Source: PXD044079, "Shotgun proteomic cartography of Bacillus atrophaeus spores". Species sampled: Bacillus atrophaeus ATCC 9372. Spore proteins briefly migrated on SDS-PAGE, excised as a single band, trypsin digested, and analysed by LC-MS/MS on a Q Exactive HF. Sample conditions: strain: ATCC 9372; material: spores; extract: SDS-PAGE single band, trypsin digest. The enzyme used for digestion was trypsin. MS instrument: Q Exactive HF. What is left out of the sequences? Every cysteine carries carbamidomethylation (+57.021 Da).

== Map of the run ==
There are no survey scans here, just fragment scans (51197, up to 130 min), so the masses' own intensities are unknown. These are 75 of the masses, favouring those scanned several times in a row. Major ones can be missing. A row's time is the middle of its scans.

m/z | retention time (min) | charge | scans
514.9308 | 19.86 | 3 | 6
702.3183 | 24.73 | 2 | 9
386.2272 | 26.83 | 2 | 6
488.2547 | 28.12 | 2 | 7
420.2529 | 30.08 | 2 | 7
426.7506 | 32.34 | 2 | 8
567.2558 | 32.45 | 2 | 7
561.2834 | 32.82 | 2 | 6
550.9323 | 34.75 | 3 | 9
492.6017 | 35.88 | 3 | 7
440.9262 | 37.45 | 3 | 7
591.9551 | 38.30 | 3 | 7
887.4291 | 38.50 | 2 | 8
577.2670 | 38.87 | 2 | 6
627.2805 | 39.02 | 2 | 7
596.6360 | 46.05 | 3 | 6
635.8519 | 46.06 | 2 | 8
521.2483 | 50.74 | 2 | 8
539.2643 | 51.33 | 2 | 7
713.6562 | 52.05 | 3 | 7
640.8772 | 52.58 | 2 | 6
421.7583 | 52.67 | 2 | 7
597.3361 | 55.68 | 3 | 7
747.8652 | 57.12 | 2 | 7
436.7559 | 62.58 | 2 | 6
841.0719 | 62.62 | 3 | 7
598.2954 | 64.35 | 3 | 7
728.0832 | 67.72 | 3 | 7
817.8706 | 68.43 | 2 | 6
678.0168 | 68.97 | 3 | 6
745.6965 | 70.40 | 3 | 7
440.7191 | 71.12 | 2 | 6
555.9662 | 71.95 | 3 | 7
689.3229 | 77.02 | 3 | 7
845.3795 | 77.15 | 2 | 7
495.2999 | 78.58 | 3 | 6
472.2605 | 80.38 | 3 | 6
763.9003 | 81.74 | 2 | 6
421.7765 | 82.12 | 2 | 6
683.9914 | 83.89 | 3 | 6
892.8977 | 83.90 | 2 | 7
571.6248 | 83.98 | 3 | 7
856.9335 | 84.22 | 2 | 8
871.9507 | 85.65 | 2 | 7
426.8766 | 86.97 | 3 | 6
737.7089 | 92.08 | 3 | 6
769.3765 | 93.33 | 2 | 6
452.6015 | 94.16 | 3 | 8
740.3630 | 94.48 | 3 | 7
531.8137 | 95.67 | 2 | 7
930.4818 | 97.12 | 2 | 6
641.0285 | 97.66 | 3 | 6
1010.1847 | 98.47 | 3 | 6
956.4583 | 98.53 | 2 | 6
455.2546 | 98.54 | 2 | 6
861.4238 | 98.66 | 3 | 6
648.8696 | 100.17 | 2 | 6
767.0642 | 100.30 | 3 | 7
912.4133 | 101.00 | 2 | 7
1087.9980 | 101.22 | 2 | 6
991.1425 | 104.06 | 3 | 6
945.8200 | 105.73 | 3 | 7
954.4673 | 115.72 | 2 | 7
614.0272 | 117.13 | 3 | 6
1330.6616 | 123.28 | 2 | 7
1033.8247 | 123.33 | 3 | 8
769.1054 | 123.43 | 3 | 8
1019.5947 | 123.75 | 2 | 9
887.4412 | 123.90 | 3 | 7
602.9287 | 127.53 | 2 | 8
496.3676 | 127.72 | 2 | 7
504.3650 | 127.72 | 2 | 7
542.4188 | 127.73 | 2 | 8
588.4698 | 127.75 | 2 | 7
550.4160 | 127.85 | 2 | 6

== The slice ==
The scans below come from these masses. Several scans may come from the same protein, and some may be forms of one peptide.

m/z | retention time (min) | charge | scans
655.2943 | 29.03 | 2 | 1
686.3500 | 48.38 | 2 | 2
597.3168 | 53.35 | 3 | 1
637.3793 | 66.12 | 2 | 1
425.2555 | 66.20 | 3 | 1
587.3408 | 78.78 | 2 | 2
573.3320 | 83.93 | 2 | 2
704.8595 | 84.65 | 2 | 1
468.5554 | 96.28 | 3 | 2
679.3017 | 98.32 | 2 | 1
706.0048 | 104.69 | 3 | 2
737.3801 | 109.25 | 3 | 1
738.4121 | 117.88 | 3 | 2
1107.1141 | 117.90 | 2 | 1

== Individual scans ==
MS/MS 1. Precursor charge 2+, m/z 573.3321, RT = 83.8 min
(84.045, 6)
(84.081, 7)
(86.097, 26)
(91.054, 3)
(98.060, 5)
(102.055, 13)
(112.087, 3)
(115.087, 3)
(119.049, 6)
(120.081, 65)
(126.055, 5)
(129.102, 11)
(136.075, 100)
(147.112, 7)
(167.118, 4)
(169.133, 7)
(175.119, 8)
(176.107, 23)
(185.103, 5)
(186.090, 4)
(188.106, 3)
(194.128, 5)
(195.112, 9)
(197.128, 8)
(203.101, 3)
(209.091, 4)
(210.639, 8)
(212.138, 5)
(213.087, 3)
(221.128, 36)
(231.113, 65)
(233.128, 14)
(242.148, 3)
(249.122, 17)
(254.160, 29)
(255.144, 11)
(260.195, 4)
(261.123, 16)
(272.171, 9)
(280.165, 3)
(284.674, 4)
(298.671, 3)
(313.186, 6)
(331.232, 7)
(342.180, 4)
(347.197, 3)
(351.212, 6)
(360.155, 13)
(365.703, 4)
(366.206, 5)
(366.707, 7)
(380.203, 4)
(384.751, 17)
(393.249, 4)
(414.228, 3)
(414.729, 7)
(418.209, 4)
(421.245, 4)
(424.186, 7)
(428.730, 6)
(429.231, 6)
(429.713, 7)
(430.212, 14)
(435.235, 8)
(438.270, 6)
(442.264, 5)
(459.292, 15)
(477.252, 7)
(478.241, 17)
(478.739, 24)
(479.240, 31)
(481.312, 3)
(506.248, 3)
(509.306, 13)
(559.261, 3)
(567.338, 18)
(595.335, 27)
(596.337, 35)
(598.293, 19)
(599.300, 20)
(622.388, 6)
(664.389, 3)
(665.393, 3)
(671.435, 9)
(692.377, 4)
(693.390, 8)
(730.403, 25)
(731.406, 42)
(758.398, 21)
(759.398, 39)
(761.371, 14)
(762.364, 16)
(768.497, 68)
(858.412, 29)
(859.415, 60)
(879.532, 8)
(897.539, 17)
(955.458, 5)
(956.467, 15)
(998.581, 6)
Assignment: FTEPVIQALK, 99%
Peak labels:
768.497,y7
120.081,Imm-F
231.113,b2-H2O
221.128,a2
86.097,Imm-L/I
384.751,y7 2+
249.122,b2
897.539,y8
459.292,y4
509.306,int. PVIQA
360.155,b3-H2O
102.055,Imm-E
129.102,y1-H2O
671.435,y6
879.532,y8-H2O
331.232,y3
84.081,Imm-K-NH3
147.112,y1
622.388,int. PVIQAL
998.581,y9
84.045,Imm-E-H2O
438.270,int. PVIQ
313.186,int. IQA
442.264,y4-NH3
260.195,y2

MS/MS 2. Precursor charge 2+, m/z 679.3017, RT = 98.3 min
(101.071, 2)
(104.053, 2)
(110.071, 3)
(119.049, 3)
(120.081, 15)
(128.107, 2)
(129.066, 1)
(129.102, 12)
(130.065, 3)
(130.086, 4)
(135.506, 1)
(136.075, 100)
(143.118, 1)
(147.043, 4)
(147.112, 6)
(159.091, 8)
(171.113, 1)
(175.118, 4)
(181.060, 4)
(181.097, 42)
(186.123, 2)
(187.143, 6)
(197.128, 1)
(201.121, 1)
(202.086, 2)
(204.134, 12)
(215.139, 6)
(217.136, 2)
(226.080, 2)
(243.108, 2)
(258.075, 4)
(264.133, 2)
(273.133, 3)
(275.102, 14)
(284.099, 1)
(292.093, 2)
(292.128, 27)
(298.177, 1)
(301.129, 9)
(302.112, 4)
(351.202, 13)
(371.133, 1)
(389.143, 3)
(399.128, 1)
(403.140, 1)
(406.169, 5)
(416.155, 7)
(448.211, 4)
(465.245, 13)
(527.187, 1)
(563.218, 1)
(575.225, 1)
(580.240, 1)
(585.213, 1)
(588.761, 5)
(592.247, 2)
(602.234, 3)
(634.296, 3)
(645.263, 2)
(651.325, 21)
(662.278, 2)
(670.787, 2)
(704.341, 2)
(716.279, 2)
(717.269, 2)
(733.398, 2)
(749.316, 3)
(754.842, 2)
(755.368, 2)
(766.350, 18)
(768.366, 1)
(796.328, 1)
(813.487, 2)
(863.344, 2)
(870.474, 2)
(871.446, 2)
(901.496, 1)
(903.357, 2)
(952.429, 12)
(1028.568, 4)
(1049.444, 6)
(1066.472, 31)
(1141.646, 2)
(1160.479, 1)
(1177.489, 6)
Assignment: YQNWDWNFGK, 99%
Peak labels:
136.075,Imm-Y
1066.472,y8
292.128,b2
651.325,y5
766.350,y6
120.081,Imm-F
275.102,b2-NH3
465.245,y4
351.202,y3
952.429,y7
204.134,y2
129.102,y1-H2O
301.129,int. NW
159.091,Imm-W
416.155,int. NWD
147.112,y1
1049.444,y8-NH3
588.761,y9-H2O 2+
406.169,b3
130.086,y1-NH3
302.112,int. WD
273.133,int. NW-CO
389.143,b3-NH3
749.316,y6-NH3
634.296,y5-NH3
602.234,int. NWDW
243.108,int. QN
670.787,prec-NH3 2+
264.133,a2
101.071,Imm-Q
592.247,b4
186.123,y2-H2O
575.225,b4-NH3

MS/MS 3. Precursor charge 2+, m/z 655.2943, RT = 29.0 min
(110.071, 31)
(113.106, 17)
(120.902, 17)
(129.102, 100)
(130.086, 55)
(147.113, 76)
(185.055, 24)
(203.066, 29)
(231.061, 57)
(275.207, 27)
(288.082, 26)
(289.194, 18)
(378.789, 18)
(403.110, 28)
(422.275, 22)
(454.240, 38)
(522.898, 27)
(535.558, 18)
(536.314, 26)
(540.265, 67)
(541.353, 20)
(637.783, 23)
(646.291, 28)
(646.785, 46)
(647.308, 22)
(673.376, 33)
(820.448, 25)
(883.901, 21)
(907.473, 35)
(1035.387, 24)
Assignment: DDGDSFHNFKK, 99%
Peak labels:
129.102,y1-H2O
147.113,y1
540.265,y9 2+
231.061,b2
130.086,y1-NH3
646.785,prec-NH3 2+
454.240,y7 2+
907.473,y7
673.376,y5
110.071,Imm-H
203.066,a2
646.291,prec-H2O 2+
403.110,b4
275.207,y2
536.314,y4
288.082,b3
820.448,y6
1035.387,b9
422.275,y3

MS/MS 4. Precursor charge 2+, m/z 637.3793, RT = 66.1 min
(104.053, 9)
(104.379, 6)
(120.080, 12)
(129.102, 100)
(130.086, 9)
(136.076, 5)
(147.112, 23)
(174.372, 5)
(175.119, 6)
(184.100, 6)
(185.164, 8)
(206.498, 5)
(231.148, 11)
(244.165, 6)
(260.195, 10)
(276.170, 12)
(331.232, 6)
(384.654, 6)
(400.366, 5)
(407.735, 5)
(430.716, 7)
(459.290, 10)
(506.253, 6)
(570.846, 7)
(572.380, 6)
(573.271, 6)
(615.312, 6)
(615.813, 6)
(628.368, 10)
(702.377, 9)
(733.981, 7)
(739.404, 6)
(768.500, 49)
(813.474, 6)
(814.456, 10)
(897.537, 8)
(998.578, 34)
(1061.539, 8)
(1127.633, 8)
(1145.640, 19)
Compared with scan 1, the neutral mass is about 128.09 Da heavier. The peaks in common include scan 1's y1, y2, y3, y4, y7, y8 and y9.
Assignment: KFTEPVIQALK, 99%
Peak labels:
129.102,y1-H2O
768.500,y7
998.578,y9
147.112,y1
1145.640,y10
120.080,Imm-F
276.170,b2
628.368,prec-H2O 2+
260.195,y2
459.290,y4
130.086,y1-NH3
702.377,b6
897.537,y8
1127.633,b10
572.380,y5
331.232,y3
506.253,b4

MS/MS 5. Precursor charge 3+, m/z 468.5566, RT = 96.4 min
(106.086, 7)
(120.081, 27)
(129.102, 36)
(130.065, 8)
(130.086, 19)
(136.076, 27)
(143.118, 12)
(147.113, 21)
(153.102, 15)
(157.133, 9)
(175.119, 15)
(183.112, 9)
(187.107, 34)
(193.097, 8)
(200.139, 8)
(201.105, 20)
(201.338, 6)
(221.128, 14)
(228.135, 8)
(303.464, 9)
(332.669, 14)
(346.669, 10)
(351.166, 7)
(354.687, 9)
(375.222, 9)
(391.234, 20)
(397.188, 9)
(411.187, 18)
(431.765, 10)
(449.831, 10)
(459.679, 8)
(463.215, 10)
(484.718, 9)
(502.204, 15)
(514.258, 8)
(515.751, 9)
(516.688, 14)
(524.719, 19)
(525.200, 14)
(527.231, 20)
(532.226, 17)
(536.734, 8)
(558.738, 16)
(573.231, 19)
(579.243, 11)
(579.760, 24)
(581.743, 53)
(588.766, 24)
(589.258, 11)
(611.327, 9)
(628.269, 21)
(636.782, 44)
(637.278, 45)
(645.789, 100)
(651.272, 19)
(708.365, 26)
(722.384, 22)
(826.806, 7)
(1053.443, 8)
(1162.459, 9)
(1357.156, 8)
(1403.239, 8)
Assignment: INLAIEEYCLK and a calcium ion in place of two protons (+37.947 Da), position not fixed by the fragments, 40% / anything else, 60%
Peak labels:
645.789,y10 2+
637.278,y10-NH3 2+
636.782,y10-H2O 2+
129.102,y1-H2O
136.076,Imm-Y
588.766,y9 2+
579.760,y9-H2O 2+
147.113,y1
130.086,y1-NH3
532.226,y8 2+
228.135,b2
200.139,a2

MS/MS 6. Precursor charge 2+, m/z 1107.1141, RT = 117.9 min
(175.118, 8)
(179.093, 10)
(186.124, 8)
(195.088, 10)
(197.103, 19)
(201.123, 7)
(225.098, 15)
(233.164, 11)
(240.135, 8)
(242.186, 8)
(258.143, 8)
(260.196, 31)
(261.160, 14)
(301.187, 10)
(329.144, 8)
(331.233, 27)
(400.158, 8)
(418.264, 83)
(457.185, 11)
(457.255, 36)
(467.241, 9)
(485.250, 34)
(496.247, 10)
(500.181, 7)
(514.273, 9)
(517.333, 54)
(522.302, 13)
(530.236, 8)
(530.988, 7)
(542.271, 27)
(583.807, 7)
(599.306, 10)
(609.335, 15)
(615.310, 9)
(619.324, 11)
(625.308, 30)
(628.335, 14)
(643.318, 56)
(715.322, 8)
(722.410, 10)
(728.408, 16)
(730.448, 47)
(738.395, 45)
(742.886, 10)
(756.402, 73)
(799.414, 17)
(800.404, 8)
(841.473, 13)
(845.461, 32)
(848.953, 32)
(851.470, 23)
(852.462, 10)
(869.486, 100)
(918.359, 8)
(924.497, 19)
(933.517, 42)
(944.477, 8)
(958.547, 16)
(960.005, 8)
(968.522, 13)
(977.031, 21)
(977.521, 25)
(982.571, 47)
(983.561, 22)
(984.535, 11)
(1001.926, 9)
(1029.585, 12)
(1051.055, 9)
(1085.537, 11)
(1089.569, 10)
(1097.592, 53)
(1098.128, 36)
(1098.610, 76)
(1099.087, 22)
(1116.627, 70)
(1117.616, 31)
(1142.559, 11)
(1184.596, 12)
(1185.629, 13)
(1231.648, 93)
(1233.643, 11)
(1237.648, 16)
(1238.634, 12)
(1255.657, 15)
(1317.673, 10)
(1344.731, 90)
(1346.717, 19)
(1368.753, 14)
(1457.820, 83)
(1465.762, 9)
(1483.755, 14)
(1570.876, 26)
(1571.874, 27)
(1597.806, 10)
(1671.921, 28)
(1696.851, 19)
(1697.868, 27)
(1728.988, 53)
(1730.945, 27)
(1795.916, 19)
Assignment: IFSHGTLLLDSAIDNVVSALK, 99%
Peak labels:
869.486,b8
1231.648,y12
1344.731,y13
418.264,y4
1457.820,y14
1098.610,prec-NH3 2+
756.402,b7
1116.627,y11
643.318,b6
517.333,y5
1097.592,b10
1728.988,y17
982.571,b9
730.448,y7
738.395,b7-H2O
933.517,y18 2+
457.255,a4
485.250,b4
845.461,y8
848.953,b16 2+
260.196,y2
625.308,b6-H2O
331.233,y3
542.271,b5
977.521,b19 2+
851.470,b8-H2O
977.031,y19 2+
197.103,int. SH-CO
799.414,b15 2+
1237.648,b12-H2O
958.547,y9
728.408,a7
1255.657,b12
225.098,int. SH
1483.755,b14
628.335,b12 2+
1368.753,b13
261.160,b2
968.522,b19-H2O 2+
1029.585,y10
233.164,a2
619.324,b12-H2O 2+
1597.806,b15
195.088,int. HG
1465.762,b14-H2O
514.273,a5
467.241,b4-H2O
329.144,int. DNV
240.135,int. VSA-H2O
258.143,int. VSA
242.186,y2-H2O
583.807,b11-H2O 2+

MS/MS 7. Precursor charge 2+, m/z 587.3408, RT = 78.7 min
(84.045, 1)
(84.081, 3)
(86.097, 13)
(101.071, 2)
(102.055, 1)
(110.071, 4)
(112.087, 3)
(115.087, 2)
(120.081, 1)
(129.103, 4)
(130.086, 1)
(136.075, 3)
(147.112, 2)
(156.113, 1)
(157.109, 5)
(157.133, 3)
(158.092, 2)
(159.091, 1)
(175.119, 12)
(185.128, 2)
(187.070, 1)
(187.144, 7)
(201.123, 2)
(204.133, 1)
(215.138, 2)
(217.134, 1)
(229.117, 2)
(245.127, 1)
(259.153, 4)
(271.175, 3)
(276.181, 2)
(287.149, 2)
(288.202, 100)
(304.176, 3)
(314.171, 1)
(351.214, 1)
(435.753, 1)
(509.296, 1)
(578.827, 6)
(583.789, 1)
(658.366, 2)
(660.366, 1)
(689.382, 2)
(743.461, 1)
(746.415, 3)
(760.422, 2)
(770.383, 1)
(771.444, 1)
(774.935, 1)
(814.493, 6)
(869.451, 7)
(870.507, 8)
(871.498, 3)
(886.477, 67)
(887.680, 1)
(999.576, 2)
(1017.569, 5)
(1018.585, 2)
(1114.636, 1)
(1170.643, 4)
Assignment: RFPIGSIDLR, 99%
Peak labels:
288.202,y2
886.477,b8
86.097,Imm-L/I
175.119,y1
870.507,y8
869.451,b8-NH3
578.827,prec-NH3 2+
1017.569,y9
157.109,y1-H2O
271.175,y2-NH3
304.176,b2
112.087,Imm-R-NH3
158.092,y1-NH3
276.181,a2
229.117,int. ID
201.123,int. SI
658.366,b6
287.149,b2-NH3
771.444,b7
435.753,y8 2+
120.081,Imm-F
660.366,y6
217.134,int. FP-CO
245.127,int. FP
509.296,y9 2+

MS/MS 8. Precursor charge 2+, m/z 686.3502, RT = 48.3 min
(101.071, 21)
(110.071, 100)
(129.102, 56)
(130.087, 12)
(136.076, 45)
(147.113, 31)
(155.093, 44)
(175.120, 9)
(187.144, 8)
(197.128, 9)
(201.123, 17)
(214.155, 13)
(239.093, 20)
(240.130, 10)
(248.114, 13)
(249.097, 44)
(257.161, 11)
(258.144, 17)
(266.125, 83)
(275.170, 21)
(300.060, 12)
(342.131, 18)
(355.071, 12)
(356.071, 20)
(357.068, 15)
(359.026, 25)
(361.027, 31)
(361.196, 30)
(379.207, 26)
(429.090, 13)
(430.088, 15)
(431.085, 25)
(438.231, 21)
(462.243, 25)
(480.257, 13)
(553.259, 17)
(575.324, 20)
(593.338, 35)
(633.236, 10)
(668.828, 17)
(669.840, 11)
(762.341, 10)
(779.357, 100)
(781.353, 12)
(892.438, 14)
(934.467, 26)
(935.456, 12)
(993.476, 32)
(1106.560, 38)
Assignment: HQITLPEDYQK, 99%
Peak labels:
110.071,Imm-H
779.357,y6
266.125,b2
129.102,y1-H2O
136.076,Imm-Y
249.097,b2-NH3
1106.560,y9
593.338,b5
993.476,y8
147.113,y1
361.196,b3-H2O
934.467,b8
379.207,b3
462.243,b4-H2O
101.071,Imm-Q
275.170,y2
438.231,y3
575.324,b5-H2O
342.131,int. PED
258.144,y2-NH3
553.259,y4
892.438,y7
248.114,b2-H2O
480.257,b4
130.087,y1-NH3
257.161,y2-H2O
762.341,y6-NH3

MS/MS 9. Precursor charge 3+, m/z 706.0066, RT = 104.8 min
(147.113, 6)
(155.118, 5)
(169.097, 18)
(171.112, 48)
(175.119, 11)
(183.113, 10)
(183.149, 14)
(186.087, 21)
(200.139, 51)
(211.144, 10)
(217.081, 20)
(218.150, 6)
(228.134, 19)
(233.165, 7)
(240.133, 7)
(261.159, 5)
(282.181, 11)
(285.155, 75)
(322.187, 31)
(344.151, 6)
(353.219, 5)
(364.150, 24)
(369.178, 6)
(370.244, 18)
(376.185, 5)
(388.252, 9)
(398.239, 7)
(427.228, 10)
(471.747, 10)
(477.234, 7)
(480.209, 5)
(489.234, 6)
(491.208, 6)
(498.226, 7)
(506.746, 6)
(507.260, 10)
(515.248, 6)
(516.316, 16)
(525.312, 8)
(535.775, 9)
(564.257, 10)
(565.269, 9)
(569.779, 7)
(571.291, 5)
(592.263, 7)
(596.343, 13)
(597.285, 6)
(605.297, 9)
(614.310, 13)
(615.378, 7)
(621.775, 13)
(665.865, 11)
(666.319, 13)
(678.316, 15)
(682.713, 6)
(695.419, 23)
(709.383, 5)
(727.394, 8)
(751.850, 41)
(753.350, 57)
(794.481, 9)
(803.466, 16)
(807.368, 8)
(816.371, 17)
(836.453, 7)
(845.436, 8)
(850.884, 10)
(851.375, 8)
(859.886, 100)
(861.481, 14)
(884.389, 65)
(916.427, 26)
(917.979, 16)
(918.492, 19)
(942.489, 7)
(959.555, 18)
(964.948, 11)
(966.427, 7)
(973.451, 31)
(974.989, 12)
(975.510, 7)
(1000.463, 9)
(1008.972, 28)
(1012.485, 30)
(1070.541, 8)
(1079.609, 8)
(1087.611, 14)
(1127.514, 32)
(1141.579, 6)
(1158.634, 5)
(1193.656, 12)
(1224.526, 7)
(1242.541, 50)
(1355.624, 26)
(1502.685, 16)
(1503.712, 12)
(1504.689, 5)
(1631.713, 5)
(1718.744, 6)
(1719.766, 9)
Assignment: VANISEFLDDKMSTNEFR, 99%
Peak labels:
859.886,y14 2+
285.155,b3
884.389,y7
753.350,y6
200.139,int. NI-CO
1242.541,y10
171.112,b2
751.850,y12 2+
1127.514,y9
973.451,y16 2+
322.187,y2
1012.485,y8
1008.972,y17 2+
1355.624,y11
916.427,y15 2+
364.150,int. SEF
186.087,int. AN
217.081,int. SE
228.134,int. NI
370.244,a4
816.371,y13 2+
1502.685,y12
678.316,y11 2+
666.319,y5
614.310,b6
621.775,y10 2+
175.119,y1
564.257,y9 2+
850.884,y14-H2O 2+
1000.463,y17-NH3 2+
565.269,y4
851.375,y14-NH3 2+
807.368,y13-H2O 2+
477.234,int. ISEF
398.239,b4
1224.526,y10-H2O
233.165,int. FL-CO
597.285,b6-NH3
506.746,y8 2+
376.185,int. FLD
261.159,int. FL

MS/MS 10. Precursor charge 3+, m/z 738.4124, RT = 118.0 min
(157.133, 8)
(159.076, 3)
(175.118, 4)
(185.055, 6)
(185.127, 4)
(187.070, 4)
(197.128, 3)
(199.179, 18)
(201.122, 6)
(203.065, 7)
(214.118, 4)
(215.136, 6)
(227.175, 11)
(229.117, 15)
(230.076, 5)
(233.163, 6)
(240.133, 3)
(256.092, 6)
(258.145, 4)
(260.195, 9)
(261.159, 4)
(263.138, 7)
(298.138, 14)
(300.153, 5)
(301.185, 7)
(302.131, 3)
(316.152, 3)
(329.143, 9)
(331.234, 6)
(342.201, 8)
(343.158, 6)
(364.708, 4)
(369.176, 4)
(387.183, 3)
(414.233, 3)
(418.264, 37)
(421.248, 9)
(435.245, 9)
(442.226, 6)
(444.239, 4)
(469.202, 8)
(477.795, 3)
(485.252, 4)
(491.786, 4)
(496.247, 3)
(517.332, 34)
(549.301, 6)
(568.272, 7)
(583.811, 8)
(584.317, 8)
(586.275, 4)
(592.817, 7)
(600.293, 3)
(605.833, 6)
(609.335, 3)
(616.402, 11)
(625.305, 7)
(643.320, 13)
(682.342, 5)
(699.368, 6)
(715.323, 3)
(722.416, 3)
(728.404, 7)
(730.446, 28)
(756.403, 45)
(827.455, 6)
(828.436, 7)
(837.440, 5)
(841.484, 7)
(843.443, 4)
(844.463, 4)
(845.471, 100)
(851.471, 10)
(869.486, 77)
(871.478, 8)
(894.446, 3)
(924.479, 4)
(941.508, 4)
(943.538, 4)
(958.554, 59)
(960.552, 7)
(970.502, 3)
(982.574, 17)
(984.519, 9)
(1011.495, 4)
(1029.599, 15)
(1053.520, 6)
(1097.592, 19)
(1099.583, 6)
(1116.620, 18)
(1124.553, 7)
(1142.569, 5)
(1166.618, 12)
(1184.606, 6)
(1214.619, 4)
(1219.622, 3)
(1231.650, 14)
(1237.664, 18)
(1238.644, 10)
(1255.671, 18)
Same neutral mass as scan 6, at another charge and at about the same time. Recurring here: scan 6's y4, y5, y7, y8, y9, y10, y11 and y12.
Assignment: IFSHGTLLLDSAIDNVVSALK, 99%
Peak labels:
845.471,y8
869.486,b8
958.554,y9
756.403,b7
418.264,y4
517.332,y5
730.446,y7
1097.592,b10
1237.664,b12-H2O
1255.671,b12
1116.620,y11
199.179,int. LL-CO
982.574,b9
229.117,int. LD
1029.599,y10
1231.650,y12
298.138,int. LDS-H2O
643.320,b6
1166.618,b11-H2O
227.175,int. LL
616.402,y6
851.471,b8-H2O
260.195,y2
435.245,b8 2+
329.143,int. DNV
157.133,int. AI-CO
584.317,b11-H2O 2+ isotope
583.811,b11-H2O 2+
342.201,int. LLD
728.404,a7
592.817,b11 2+
625.305,b6-H2O
203.065,int. DS
828.436,y8-NH3
233.163,a2
331.234,y3
1099.583,y11-NH3
827.455,y8-H2O
201.122,y4-NH3 2+
185.055,int. DS-H2O
549.301,b10 2+
442.226,int. IDNV
343.158,int. IDN
215.136,int. TL
230.076,int. DN
300.153,int. AID
1214.619,y12-NH3
185.127,int. AI
491.786,b9 2+
258.145,int. VSA
214.118,int. NV
485.252,b4
261.159,b2
240.133,int. VSA-H2O
316.152,int. LDS
387.183,int. LDSA
197.128,int. TL-H2O
414.233,y8-H2O 2+
159.076,int. GT

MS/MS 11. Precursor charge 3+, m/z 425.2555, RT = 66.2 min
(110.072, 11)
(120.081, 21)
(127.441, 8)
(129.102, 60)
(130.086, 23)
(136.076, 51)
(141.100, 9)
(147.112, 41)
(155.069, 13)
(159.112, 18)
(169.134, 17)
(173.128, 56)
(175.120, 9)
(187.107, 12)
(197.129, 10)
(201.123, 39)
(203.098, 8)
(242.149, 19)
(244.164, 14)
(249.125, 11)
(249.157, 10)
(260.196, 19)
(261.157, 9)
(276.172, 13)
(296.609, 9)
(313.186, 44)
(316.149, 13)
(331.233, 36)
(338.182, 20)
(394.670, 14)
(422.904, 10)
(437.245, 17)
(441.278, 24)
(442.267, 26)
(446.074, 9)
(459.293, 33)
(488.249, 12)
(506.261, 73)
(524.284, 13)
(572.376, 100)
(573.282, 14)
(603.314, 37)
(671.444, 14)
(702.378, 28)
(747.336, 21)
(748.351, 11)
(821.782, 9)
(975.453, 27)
Same neutral mass as scan 4, in a different charge state and at about the same time. The peaks in common include that scan's b2, b4, b6, y1, y2, y3, y4 and y5.
Assignment: KFTEPVIQALK, 99%
Peak labels:
572.376,y5
506.261,b4
129.102,y1-H2O
313.186,int. IQA
147.112,y1
603.314,b5
331.233,y3
459.293,y4
702.378,b6
442.267,y4-NH3
130.086,y1-NH3
120.081,Imm-F
242.149,int. IQ
260.196,y2
169.134,int. PV-CO
671.444,y6
276.172,b2
488.249,b4-H2O
249.125,int. FT
197.129,int. PV

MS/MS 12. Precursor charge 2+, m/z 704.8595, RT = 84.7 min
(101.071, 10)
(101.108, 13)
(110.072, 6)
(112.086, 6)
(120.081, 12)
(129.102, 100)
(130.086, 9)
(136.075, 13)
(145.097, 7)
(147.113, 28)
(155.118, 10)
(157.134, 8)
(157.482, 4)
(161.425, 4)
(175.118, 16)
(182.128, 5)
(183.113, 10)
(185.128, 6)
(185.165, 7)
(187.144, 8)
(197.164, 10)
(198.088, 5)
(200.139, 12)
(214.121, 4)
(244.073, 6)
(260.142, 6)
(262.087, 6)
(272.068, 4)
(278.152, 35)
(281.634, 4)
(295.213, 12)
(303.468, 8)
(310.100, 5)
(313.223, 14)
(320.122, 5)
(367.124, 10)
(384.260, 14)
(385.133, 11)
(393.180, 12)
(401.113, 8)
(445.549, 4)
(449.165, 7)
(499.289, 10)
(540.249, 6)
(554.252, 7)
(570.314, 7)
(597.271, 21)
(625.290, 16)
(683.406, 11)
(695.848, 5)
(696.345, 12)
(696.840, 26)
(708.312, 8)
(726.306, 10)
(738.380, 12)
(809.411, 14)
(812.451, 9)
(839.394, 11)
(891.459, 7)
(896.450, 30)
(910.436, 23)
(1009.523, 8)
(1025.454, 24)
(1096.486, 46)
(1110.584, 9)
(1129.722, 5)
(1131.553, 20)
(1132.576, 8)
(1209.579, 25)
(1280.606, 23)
Assignment: KAIADALEGFDMK, 99%
Peak labels:
129.102,y1-H2O
1096.486,y10
278.152,y2
147.113,y1
1209.579,y11
1025.454,y9
910.436,y8
1280.606,y12
597.271,y5
1131.553,b11
313.223,b3
384.260,b4
101.108,a1
200.139,b2
393.180,y3
120.081,Imm-F
696.345,prec-NH3 2+
295.213,b3-H2O
683.406,b7
839.394,y7
183.113,b2-NH3
726.306,y6
499.289,b5
812.451,b8
130.086,y1-NH3
157.134,int. AI-CO
708.312,y6-H2O
570.314,b6
449.165,int. EGFD
185.128,int. AI
540.249,y4
260.142,y2-H2O
695.848,prec-H2O 2+
320.122,int. GFD
182.128,b2-H2O

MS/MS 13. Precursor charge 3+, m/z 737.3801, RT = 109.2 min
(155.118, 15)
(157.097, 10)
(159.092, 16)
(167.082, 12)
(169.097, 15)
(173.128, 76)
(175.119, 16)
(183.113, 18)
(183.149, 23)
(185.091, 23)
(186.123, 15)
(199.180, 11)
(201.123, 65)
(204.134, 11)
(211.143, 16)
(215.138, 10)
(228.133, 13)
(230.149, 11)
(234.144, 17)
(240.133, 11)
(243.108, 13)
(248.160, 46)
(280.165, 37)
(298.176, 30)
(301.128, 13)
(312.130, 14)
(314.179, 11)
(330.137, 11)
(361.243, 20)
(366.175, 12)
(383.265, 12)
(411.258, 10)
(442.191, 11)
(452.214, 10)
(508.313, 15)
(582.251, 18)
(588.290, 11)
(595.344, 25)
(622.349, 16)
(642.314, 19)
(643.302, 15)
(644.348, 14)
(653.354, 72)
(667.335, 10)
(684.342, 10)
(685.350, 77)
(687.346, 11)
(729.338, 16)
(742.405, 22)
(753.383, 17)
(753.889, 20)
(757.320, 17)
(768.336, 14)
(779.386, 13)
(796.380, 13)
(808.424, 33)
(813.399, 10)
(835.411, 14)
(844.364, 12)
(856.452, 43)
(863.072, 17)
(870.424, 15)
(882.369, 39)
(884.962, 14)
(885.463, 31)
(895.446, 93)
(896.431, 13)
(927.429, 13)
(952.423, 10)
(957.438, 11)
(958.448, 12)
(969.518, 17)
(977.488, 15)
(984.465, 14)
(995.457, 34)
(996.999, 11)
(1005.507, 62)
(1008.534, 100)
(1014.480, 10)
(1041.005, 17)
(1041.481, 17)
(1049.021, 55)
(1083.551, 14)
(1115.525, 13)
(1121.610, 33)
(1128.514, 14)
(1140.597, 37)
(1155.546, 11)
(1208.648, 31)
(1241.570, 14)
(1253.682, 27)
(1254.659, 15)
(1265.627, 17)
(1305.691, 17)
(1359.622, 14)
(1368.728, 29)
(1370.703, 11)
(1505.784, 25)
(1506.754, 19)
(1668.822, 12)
Assignment: LSGGGAVYHDLGNLNFSFITK, 99%
Peak labels:
173.128,a2
201.123,b2
1005.507,y19 2+
1049.021,y20 2+
248.160,y2
856.452,y7
1140.597,y10
298.176,y5 2+
1368.728,y12
1253.682,y11
595.344,y5
1505.784,y13
742.405,y6
361.243,y3
753.889,y13 2+ isotope
183.113,b2-H2O
753.383,y13 2+
508.313,y4
1241.570,b13
243.108,int. GGGA
228.133,int. GAV
1668.822,y14
958.448,b10 isotope
366.175,int. HDL
996.999,y19-NH3 2+
230.149,a3
240.133,b3-H2O
687.346,b8-H2O
957.438,b10

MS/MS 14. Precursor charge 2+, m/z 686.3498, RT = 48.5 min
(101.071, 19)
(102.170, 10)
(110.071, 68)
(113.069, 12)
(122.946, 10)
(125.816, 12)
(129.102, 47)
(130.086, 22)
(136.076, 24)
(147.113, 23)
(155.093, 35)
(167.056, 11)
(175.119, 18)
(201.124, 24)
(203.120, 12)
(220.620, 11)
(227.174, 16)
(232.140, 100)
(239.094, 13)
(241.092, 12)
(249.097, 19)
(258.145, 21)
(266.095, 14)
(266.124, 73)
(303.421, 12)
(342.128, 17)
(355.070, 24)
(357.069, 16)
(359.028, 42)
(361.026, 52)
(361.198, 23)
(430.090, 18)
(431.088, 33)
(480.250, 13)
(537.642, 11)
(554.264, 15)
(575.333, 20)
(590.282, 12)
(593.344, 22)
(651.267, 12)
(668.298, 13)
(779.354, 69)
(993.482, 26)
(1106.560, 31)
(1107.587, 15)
Same precursor as scan 8 and at about the same time. Shared peaks include that scan's b2, b4, b5, y1, y6, y8 and y9.
Assignment: HQITLPEDYQK, 99%
Peak labels:
266.124,b2
779.354,y6
110.071,Imm-H
129.102,y1-H2O
1106.560,y9
993.482,y8
136.076,Imm-Y
147.113,y1
361.198,b3-H2O
130.086,y1-NH3
593.344,b5
258.145,y2-NH3
575.333,b5-H2O
249.097,b2-NH3
101.071,Imm-Q
342.128,int. PED
480.250,b4

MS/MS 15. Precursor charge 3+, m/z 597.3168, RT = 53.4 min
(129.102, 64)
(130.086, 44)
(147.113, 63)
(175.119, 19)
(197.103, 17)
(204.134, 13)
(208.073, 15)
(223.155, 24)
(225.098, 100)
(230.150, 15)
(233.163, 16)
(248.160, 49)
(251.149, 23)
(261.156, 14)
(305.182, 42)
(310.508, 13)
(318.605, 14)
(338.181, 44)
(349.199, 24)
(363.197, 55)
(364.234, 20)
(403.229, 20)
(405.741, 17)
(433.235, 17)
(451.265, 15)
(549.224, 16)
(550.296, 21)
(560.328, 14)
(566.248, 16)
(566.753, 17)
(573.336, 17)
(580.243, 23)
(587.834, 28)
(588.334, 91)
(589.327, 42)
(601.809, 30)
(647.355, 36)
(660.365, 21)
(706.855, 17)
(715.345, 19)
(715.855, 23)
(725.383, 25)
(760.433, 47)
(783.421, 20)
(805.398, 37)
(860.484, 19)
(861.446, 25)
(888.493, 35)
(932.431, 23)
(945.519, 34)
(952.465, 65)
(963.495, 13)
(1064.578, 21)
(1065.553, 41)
Assignment: SHLLHHIFNTNDITK, 99%
Peak labels:
225.098,b2
952.465,y8
129.102,y1-H2O
147.113,y1
363.197,b6 2+
248.160,y2
130.086,y1-NH3
338.181,b3
1065.553,y9
805.398,y7
601.809,y10 2+
725.383,b6
223.155,int. HL-CO
251.149,int. HL
550.296,b9 2+
364.234,int. HLL
783.421,y13 2+
715.345,b12 2+
197.103,a2
230.150,y2-H2O
451.265,b4
Likely also present: RLETFLQGTK, 2+, precursor 596.84. Ions: y3 305.182, b6 760.433, b7 888.493, b8 945.519

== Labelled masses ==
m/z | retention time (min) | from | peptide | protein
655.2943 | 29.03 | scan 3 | DDGDSFHNFKK | lipoate--protein ligase (A0ABM5LUJ0)
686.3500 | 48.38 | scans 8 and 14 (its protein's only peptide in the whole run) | HQITLPEDYQK | Knr4/Smi1-like domain-containing protein (A0ABM5LX98) (rests on one peptide)
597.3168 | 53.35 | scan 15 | SHLLHHIFNTNDITK | lipoate--protein ligase (A0ABM5LUJ0)
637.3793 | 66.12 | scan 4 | KFTEPVIQALK | lipoate--protein ligase (A0ABM5LUJ0)
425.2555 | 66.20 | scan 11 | KFTEPVIQALK | lipoate--protein ligase (A0ABM5LUJ0)
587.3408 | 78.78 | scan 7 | RFPIGSIDLR | lipoate--protein ligase (A0ABM5LUJ0)
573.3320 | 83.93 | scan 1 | FTEPVIQALK | lipoate--protein ligase (A0ABM5LUJ0)
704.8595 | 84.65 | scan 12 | KAIADALEGFDMK | lipoate--protein ligase (A0ABM5LUJ0)
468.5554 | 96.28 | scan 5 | INLAIEEYCLK, carrying a calcium ion in place of two protons (+37.947 Da) at an undetermined site (only a guess) | lipoate--protein ligase (A0ABM5LUJ0), if the peptide is right
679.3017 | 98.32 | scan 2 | YQNWDWNFGK | lipoate--protein ligase (A0ABM5LUJ0)
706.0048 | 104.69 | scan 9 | VANISEFLDDKMSTNEFR | lipoate--protein ligase (A0ABM5LUJ0)
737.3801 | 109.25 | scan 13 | LSGGGAVYHDLGNLNFSFITK | lipoate--protein ligase (A0ABM5LUJ0)
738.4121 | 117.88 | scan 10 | IFSHGTLLLDSAIDNVVSALK | lipoate--protein ligase (A0ABM5LUJ0)
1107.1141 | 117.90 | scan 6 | IFSHGTLLLDSAIDNVVSALK | lipoate--protein ligase (A0ABM5LUJ0)

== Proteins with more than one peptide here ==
- Scans 1, 2, 3, 4, 6, 7, 9, 10, 11, 12, 13 and 15: 10 peptides of lipoate--protein ligase (BATR1942_02735, A0ABM5LUJ0). These scans cover residues 70-111, 144-164, 182-214, 236-245, 256-265 and 303-315 of its 331 residues. Scan 5 may belong here too.